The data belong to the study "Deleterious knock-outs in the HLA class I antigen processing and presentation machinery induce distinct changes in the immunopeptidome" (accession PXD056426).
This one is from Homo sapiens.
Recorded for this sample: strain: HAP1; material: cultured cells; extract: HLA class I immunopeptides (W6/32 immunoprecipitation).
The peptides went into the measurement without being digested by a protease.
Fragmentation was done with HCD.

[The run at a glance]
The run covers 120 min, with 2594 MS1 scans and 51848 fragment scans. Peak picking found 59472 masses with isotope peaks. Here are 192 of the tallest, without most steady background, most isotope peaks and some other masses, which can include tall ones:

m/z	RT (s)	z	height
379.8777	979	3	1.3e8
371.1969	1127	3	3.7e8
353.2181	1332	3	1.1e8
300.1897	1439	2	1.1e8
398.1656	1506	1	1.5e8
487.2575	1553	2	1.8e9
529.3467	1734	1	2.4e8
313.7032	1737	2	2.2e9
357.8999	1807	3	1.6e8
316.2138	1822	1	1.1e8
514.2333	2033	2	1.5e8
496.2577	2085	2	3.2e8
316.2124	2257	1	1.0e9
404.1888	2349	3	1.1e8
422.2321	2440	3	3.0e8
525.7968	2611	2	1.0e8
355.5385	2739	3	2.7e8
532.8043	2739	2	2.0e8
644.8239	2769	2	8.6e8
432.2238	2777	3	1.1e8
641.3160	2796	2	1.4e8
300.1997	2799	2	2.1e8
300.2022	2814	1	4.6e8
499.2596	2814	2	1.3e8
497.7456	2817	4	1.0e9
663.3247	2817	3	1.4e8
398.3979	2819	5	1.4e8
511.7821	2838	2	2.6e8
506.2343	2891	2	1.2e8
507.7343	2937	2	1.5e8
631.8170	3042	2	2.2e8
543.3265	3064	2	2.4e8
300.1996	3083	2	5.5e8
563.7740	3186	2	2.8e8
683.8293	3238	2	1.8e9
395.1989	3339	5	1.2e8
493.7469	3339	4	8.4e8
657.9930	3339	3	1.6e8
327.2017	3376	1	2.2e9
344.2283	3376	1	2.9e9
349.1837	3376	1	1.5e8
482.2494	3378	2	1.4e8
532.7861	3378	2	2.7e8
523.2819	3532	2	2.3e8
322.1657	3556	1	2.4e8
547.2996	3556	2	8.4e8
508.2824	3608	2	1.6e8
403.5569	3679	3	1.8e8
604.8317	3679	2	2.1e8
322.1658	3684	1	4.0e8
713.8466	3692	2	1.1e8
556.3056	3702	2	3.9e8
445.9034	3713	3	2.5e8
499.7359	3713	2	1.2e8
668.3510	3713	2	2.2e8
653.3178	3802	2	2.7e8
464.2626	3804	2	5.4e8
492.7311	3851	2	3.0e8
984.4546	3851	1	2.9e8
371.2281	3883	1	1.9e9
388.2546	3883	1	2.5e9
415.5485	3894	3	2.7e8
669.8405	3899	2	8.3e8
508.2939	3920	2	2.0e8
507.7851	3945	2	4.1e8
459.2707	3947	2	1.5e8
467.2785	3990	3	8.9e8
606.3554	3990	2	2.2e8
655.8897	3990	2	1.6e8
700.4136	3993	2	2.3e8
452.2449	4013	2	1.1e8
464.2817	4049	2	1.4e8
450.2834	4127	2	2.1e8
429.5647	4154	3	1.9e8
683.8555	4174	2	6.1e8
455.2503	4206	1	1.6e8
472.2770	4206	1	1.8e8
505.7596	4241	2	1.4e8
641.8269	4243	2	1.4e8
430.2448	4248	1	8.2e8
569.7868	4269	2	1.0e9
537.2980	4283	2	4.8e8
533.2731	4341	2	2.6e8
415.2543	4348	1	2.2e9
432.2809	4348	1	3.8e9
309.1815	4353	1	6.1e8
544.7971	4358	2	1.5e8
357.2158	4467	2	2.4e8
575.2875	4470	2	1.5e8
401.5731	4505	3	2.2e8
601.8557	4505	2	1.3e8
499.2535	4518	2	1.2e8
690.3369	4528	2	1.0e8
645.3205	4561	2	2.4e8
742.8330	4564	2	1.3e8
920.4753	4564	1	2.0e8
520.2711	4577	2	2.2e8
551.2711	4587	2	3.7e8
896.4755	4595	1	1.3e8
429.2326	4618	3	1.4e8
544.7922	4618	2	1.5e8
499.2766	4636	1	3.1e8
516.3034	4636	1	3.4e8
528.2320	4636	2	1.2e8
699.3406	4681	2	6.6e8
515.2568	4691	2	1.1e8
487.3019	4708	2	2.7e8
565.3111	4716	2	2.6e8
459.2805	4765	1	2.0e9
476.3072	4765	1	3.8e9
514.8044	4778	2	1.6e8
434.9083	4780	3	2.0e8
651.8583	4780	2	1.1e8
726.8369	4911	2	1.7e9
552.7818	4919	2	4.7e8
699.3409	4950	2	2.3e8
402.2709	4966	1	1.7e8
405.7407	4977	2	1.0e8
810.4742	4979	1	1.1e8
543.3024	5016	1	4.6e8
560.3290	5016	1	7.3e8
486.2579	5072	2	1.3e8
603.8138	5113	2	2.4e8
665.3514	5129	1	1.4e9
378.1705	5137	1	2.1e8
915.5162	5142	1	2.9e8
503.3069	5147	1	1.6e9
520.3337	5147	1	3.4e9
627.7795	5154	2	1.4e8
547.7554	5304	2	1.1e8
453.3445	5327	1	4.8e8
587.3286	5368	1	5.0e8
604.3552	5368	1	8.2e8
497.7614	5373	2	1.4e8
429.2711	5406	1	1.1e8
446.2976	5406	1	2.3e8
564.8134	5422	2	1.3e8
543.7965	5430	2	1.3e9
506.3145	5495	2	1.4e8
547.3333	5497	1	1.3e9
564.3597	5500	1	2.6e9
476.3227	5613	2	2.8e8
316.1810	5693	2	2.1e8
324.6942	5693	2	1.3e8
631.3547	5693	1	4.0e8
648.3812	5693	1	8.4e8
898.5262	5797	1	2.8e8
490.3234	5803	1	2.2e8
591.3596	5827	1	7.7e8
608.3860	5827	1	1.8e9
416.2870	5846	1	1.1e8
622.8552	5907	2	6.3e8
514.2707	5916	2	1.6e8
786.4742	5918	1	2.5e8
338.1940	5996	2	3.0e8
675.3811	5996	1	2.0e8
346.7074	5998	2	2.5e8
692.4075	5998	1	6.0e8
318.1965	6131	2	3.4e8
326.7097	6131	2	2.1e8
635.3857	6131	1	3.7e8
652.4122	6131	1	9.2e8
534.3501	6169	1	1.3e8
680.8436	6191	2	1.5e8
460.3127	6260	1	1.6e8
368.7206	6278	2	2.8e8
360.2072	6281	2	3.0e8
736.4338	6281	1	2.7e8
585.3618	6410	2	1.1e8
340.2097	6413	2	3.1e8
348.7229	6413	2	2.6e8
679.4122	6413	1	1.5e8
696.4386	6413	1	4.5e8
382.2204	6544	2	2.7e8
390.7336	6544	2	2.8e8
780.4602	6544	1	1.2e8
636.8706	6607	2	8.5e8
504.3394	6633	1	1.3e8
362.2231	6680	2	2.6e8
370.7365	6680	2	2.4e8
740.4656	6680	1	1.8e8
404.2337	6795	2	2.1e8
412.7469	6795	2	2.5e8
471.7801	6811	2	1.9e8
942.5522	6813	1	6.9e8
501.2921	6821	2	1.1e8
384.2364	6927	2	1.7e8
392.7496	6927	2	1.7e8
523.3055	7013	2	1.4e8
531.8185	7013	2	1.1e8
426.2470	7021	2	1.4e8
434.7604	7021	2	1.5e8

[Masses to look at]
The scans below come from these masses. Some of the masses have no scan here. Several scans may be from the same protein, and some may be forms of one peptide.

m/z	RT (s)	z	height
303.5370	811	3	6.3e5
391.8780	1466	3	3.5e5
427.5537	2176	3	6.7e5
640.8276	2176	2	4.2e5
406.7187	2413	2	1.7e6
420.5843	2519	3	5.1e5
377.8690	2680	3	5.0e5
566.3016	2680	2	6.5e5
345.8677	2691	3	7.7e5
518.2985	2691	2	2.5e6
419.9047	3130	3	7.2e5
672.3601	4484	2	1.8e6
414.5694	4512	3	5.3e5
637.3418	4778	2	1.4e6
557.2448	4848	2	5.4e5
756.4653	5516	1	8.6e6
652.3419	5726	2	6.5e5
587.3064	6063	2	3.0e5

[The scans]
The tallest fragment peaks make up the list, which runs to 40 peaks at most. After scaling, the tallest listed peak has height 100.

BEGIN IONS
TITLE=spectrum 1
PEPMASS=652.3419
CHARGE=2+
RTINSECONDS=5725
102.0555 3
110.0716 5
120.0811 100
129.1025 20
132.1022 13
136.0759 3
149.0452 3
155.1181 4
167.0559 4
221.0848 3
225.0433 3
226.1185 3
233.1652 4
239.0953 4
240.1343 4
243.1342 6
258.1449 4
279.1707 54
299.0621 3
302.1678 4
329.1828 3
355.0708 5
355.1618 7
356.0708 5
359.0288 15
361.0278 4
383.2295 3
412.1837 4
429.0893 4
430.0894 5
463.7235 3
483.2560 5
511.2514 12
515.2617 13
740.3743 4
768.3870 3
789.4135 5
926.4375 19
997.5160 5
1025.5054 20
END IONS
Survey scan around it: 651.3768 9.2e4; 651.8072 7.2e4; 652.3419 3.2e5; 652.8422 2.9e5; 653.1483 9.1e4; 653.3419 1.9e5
Proposed sequence: KEWAPGAEGVFL [0.99]
Annotated peaks:
imm. E 102.0555
imm. F 120.0811
y1 132.1022
internal APG 226.1185
b2-H2O 240.1343
b2 258.1449
y2 279.1707
internal PGAE 355.1618
internal PGAEG 412.1837
b9++ 463.7235
internal PGAEGV 511.2514
b4 515.2617
b7 740.3743
y8 789.4135
b9 926.4375
a10 997.5160
b10 1025.5054

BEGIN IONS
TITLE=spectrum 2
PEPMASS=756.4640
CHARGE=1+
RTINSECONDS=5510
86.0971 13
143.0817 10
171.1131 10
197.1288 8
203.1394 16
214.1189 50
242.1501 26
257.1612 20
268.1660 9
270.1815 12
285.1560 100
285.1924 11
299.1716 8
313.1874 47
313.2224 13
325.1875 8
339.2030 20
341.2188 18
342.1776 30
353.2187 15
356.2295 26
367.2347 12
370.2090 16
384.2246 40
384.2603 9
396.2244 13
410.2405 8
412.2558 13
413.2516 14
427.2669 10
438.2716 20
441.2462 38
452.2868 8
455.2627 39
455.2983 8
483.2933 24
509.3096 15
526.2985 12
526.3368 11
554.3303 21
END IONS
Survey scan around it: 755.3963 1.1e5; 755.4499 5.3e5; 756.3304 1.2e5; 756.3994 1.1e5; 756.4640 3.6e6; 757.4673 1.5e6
Proposed sequence: AAAAVGLAL [0.50] or LGAAAVAAL [0.20] or LGVAAAAAL [0.20]
More than one sequence is compatible with the scan.
Annotated peaks under the best match:
imm. L/I 86.0971
b2 143.0817
y2 203.1394
b3 214.1189
internal AAV 242.1501
a4 257.1612
internal VGL 270.1815
b4 285.1560
internal AAVG 299.1716
internal AAAV 313.1874
internal AVGL 341.2188
a5 356.2295
b5 384.2246
a6 413.2516
b6 441.2462
a7 526.3368
b7 554.3303

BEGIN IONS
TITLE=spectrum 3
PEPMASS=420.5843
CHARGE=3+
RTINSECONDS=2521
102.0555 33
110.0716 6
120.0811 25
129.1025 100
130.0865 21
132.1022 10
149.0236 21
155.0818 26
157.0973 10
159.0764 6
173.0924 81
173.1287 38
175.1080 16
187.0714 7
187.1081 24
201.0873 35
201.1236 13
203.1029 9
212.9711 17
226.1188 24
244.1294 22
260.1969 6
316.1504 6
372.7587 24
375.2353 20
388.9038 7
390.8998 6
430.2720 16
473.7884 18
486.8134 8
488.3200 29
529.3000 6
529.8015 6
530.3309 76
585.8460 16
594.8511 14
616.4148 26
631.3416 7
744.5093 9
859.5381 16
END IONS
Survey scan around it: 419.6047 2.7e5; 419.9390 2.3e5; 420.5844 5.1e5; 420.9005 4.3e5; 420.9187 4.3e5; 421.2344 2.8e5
Proposed sequence: AESIDKKISRL [0.99]
Annotated peaks:
imm. E 102.0555
y1 132.1022
a2 173.0924
internal SI-CO 173.1287
b2 201.0873
internal SI 201.1236
internal DK 244.1294
internal SID 316.1504
y6++ 372.7587
y3 375.2353
y7++ 430.2720
y8++ 486.8134
y4 488.3200
y9++ 530.3309
y10-H2O++ 585.8460
y10++ 594.8511
y5 616.4148
y6 744.5093
y7 859.5381

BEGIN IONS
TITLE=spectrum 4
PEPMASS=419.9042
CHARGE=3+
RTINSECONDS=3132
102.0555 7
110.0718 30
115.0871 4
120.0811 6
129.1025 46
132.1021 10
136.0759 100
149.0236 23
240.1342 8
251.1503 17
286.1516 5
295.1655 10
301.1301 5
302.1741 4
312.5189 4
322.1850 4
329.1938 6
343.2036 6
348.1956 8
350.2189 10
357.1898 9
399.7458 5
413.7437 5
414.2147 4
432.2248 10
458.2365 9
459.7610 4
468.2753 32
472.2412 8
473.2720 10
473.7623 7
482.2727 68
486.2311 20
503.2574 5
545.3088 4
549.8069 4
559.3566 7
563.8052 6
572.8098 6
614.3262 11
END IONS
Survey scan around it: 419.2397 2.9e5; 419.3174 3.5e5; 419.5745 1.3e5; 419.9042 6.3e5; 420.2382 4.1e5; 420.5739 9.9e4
Proposed sequence: REAEKVLHYL [0.99]
Annotated peaks:
imm. E 102.0555
imm. H 110.0718
y1 132.1021
imm. Y 136.0759
internal LH 251.1503
b2 286.1516
y2 295.1655
internal HY 301.1301
a3 329.1938
b6-H2O++ 348.1956
internal VLH 350.2189
b3 357.1898
b7++ 413.7437
y3-H2O 414.2147
y3 432.2248
a4 458.2365
b8-H2O++ 473.2720
b8-NH3++ 473.7623
b8++ 482.2727
b4 486.2311
y4 545.3088
b9++ 563.8052
b5 614.3262

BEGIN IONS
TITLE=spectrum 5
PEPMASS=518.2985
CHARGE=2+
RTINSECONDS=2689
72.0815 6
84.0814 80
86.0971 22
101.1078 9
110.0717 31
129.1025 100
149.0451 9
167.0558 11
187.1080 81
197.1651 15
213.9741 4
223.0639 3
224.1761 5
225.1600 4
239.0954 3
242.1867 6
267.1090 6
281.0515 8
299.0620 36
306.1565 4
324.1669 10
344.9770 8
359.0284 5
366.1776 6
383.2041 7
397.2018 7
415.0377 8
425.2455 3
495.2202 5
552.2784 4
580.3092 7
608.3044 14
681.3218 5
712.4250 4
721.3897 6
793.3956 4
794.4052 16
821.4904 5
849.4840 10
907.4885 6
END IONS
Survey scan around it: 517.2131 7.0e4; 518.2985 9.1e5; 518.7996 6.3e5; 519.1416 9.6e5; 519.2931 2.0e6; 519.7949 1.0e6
Proposed sequence: KLLEVEHPA [0.99]
Annotated peaks:
imm. V 72.0815
imm. K-NH3 84.0814
imm. L/I 86.0971
a1 101.1078
imm. H 110.0717
y2 187.1080
b2-H2O 224.1761
b2-NH3 225.1600
b2 242.1867
y3-H2O 306.1565
y3 324.1669
internal VEH 366.1776
b7++ 425.2455
internal EVEH 495.2202
y5 552.2784
y6 681.3218
b6 712.4250
y7 794.4052
a7 821.4904
b7 849.4840
y8 907.4885

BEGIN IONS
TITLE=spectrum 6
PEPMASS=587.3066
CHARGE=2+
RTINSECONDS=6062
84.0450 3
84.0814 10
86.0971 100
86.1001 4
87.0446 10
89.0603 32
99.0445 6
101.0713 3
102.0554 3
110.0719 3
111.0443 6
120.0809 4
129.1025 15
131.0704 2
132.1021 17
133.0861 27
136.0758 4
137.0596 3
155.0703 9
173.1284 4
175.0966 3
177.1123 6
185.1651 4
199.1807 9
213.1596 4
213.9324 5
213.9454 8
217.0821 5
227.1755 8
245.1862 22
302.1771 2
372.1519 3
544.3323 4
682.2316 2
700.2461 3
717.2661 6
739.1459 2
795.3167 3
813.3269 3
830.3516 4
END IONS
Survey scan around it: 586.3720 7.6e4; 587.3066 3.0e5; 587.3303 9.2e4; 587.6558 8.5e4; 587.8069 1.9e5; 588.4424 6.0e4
Proposed sequence: SEENQELVIL [0.99]
Annotated peaks:
imm. E-H2O 84.0450
imm. L/I 86.0971
imm. Q 101.0713
imm. E 102.0554
y1 132.1021
internal LV-CO 185.1651
internal LV 213.1596
b2 217.0821
y2-H2O 227.1755
y2 245.1862
internal ENQ 372.1519
b6-NH3 700.2461
b6 717.2661
b7-NH3 813.3269
b7 830.3516

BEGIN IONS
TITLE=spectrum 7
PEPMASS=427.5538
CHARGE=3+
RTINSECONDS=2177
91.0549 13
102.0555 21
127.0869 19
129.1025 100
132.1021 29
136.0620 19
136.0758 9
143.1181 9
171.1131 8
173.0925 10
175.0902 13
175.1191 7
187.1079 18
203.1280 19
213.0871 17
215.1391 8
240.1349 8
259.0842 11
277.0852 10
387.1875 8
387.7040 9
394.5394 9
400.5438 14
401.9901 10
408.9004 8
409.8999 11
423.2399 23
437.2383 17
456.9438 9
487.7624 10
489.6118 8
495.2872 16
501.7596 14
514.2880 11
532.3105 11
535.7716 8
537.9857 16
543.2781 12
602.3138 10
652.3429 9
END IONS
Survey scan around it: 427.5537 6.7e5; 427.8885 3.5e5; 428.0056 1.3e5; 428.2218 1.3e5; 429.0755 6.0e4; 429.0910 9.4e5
Proposed sequence: KEESKTAVEM[+15.9949]L [0.99]
Annotated peaks:
imm. E 102.0555
y1 132.1021
y2-CH4SO 215.1391
b2-H2O 240.1349
b3 387.1875
b7++ 387.7040
b8++ 437.2383
b9++ 501.7596
y5-CH4SO 514.2880
b5 602.3138

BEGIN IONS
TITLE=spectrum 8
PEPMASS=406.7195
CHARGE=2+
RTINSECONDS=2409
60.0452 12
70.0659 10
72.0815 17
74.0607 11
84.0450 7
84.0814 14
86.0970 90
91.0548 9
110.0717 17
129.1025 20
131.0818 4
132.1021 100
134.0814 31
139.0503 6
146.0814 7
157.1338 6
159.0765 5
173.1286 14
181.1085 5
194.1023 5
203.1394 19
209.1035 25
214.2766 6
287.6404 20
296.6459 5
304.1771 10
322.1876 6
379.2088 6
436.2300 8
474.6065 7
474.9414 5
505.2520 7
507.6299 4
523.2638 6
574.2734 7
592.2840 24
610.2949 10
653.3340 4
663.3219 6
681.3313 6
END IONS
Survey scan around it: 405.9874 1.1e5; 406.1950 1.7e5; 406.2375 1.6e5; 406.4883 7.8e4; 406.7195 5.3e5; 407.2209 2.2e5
Proposed sequence: HALGGSSAL [0.99]
Annotated peaks:
imm. S 60.0452
imm. L/I 86.0970
imm. H 110.0717
internal SA-CO 131.0818
y1 132.1021
internal SA 159.0765
a2 181.1085
y2 203.1394
b2 209.1035
b7-H2O++ 296.6459
b3-H2O 304.1771
b3 322.1876
b4 379.2088
b5 436.2300
b6-H2O 505.2520
b6 523.2638
b7-H2O 592.2840
b7 610.2949
a8 653.3340
b8-H2O 663.3219
b8 681.3313

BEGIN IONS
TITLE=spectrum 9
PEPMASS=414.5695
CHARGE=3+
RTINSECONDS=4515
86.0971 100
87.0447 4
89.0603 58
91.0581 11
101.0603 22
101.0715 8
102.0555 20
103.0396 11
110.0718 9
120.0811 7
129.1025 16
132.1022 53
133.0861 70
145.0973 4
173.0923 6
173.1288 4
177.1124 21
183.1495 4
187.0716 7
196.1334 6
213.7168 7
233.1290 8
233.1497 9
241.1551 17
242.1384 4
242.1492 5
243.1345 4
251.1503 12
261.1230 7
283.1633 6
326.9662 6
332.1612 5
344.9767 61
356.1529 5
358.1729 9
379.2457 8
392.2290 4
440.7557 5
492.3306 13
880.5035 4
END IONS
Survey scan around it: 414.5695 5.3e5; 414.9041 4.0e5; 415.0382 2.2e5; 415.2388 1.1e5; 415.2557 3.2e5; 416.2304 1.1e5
Proposed sequence: KLHIPYAGETL [0.99]
Annotated peaks:
imm. L/I 86.0971
imm. E 102.0555
imm. H 110.0718
y1 132.1022
y2 233.1497
internal PYA 332.1612
b3 379.2457
b8++ 440.7557
b4 492.3306
b8 880.5035

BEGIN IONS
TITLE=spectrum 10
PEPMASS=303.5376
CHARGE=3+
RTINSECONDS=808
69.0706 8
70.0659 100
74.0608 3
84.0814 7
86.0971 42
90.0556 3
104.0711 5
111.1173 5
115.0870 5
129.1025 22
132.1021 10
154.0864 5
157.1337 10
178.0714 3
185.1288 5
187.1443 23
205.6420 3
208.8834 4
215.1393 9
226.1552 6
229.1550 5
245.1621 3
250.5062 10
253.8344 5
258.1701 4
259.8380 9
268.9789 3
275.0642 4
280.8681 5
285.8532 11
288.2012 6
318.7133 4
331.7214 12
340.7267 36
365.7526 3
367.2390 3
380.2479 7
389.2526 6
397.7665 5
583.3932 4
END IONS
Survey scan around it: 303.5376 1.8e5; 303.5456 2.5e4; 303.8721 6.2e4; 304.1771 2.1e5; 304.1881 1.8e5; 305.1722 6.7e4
Proposed sequence: no reliable match

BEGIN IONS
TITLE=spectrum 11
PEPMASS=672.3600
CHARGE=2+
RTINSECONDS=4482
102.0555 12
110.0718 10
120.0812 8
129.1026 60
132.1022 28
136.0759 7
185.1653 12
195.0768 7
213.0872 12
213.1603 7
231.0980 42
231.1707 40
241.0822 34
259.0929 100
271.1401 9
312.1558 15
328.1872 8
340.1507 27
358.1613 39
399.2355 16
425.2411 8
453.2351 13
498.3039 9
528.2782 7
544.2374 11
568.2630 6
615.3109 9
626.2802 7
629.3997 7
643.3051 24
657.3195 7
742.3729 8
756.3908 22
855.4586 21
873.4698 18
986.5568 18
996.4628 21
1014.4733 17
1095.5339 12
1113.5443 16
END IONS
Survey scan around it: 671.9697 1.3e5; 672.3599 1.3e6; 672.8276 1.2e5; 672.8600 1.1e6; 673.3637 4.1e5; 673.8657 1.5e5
Proposed sequence: EEVIDEKGNVVL [0.99]
Annotated peaks:
a1 102.0555
y1 132.1022
y2-H2O 213.1603
a2 231.0980
y2 231.1707
b2-H2O 241.0822
b2 259.0929
internal GNV 271.1401
internal VID 328.1872
b3-H2O 340.1507
b3 358.1613
internal KGNV 399.2355
b4-H2O 453.2351
b5-H2O 568.2630
y6 629.3997
y8-H2O 855.4586
y8 873.4698
y9 986.5568
b9-H2O 996.4628
b9 1014.4733
b10-H2O 1095.5339
b10 1113.5443

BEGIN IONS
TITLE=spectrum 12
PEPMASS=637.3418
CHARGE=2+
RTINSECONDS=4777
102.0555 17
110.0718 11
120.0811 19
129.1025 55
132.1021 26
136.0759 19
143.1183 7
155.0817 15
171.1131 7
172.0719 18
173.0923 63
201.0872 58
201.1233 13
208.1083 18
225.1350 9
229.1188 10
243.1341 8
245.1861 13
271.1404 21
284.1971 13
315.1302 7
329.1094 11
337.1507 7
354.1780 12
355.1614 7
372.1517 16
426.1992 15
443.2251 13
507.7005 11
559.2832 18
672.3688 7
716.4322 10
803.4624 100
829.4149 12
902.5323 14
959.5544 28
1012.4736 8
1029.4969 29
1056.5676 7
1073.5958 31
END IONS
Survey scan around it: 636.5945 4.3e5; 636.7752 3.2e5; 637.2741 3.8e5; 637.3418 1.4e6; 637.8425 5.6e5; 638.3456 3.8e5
Proposed sequence: AENGVSSRIDIL [0.99]
Annotated peaks:
imm. E 102.0555
y1 132.1021
internal NG 172.0719
a2 173.0923
b2 201.0872
internal ID-CO 201.1233
internal ID 229.1188
y2 245.1861
internal NGV 271.1404
b3 315.1302
b4 372.1517
y6 716.4322
y7 803.4624
y8 902.5323
y9 959.5544
b10-NH3 1012.4736
b10 1029.4969
y10-NH3 1056.5676
y10 1073.5958

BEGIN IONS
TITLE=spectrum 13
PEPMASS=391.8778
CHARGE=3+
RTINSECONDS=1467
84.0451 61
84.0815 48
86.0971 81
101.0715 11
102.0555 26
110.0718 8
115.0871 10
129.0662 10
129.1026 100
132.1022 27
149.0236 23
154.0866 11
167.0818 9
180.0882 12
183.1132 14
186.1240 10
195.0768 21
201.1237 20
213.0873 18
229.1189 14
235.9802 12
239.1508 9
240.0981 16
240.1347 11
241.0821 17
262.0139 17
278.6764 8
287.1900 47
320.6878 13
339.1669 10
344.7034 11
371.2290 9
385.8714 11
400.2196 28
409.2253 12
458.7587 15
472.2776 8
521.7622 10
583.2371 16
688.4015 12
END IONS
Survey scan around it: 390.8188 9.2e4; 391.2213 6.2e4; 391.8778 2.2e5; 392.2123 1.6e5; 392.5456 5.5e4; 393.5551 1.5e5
Proposed sequence: QEVEDGKQKL [0.99]
Annotated peaks:
imm. E-H2O 84.0451
imm. K-NH3 84.0815
imm. L/I 86.0971
a1 101.0715
imm. E 102.0555
y1 132.1022
internal GK 186.1240
internal EV-CO 201.1237
internal EV 229.1189
b2-H2O 240.0981
b2-NH3 241.0821
y5-NH3++ 278.6764
y5++ 287.1900
b3-H2O 339.1669
y6++ 344.7034
y3-NH3 371.2290
p-H2O+++ 385.8714
y7-H2O++ 400.2196
y7++ 409.2253
y8++ 458.7587
b9++ 521.7622
b5-H2O 583.2371
y6 688.4015

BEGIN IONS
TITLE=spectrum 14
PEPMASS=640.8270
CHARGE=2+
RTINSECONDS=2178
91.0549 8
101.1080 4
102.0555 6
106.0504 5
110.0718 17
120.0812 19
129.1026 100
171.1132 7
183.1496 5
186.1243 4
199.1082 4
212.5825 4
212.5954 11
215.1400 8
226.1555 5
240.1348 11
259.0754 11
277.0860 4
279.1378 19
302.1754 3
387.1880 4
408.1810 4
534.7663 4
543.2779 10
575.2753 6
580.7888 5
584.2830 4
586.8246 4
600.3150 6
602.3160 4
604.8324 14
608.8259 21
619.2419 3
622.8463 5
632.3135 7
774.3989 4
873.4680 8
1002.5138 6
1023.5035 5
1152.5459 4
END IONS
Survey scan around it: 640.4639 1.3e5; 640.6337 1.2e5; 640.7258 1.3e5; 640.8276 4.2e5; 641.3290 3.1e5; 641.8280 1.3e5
Proposed sequence: KEESKTAVEM[+15.9949]L [0.99]
Annotated peaks:
a1 101.1080
imm. E 102.0555
y2-CH4SO 215.1400
b2-H2O 240.1348
y2 279.1378
b3 387.1880
y3 408.1810
b10++ 575.2753
b5 602.3160
p-CH4SO++ 608.8259
p-NH3++ 632.3135
b7 774.3989
b8 873.4680
b9 1002.5138
y9 1023.5035
y10 1152.5459

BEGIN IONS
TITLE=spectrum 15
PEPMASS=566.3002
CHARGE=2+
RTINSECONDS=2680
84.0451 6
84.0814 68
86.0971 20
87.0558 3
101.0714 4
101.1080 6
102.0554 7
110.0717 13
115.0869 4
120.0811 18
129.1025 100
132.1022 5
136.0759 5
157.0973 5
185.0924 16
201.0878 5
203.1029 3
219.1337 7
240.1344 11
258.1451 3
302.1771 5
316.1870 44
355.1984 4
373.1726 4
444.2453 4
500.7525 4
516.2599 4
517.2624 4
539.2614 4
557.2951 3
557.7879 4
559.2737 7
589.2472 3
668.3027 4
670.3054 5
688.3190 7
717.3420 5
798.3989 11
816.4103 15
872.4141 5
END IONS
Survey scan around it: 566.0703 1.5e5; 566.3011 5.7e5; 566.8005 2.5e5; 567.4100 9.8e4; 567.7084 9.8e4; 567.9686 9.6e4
Proposed sequence: KEDSEKVPSL [0.99]
Annotated peaks:
imm. E-H2O 84.0451
imm. K-NH3 84.0814
imm. L/I 86.0971
a1 101.1080
imm. E 102.0554
y1 132.1022
y2 219.1337
b2-H2O 240.1344
b2 258.1451
y3 316.1870
b3 373.1726
internal SEKV 444.2453
b9++ 500.7525
p-H2O++ 557.2951
p-NH3++ 557.7879
b5 589.2472
b6 717.3420
b7-H2O 798.3989
b7 816.4103

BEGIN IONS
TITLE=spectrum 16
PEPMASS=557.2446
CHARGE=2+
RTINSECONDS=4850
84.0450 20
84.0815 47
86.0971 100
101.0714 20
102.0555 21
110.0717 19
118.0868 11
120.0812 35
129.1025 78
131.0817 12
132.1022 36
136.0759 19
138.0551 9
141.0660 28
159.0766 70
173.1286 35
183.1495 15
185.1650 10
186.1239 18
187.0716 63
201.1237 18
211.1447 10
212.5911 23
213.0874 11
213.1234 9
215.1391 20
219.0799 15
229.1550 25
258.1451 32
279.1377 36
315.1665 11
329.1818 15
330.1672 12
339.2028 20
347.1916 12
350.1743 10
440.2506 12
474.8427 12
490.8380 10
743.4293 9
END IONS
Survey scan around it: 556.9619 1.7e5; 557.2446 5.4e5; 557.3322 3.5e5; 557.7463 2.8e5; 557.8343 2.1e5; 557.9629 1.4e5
Proposed sequence: GEETFEAAM[+15.9949]L [0.50] or something unlisted [0.50]
Annotated peaks:
imm. E-H2O 84.0450
imm. L/I 86.0971
imm. E 102.0555
imm. F 120.0812
y1 132.1022
a2 159.0766
b2 187.0716
y2-CH4SO 215.1391
y2 279.1377
y3 350.1743

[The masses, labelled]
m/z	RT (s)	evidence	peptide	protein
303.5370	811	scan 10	unknown	-
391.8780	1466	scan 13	QEVEDGKQKL	CENPF
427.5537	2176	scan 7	KEESKTAVEM[+15.9949]L	CENPF
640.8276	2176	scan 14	KEESKTAVEM[+15.9949]L	CENPF
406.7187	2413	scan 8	HALGGSSAL	BABAM2
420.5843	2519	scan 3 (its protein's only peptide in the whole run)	AESIDKKISRL	CHMP5 (rests on one peptide)
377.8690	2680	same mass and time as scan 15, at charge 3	KEDSEKVPSL	FEZ2
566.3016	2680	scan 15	KEDSEKVPSL	FEZ2
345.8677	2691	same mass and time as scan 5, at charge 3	KLLEVEHPA	TCP1
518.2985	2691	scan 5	KLLEVEHPA	TCP1
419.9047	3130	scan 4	REAEKVLHYL	RAB3GAP1
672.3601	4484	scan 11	EEVIDEKGNVVL	RAB3GAP1
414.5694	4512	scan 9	KLHIPYAGETL	BABAM2
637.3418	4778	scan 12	AENGVSSRIDIL	NAA25
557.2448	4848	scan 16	GEETFEAAM[+15.9949]L (uncertain)	TCP1, if the peptide is right
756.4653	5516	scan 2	AAAAVGLAL (uncertain)	PLD6, if the peptide is right
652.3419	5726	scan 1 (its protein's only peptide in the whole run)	KEWAPGAEGVFL	GBE1 (rests on one peptide)
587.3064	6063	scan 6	SEENQELVIL	CENPF

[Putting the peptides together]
- Scans 4 and 11: 2 peptides of Rab3 GTPase-activating protein catalytic subunit (RAB3GAP1, Q15042). These scans cover residues 710-721 and 759-768 of its 981 residues.
- Scans 6, 7, 13 and 14: 3 peptides of Centromere protein F (CENPF, P49454). These scans cover residues 2166-2175, 2251-2261 and 2508-2517 of its 3114 residues.
- Scans 8 and 9: 2 peptides of BRISC and BRCA1-A complex member 2 (BABAM2, Q9NXR7). These scans cover residues 57-67 and 227-235 of its 383 residues.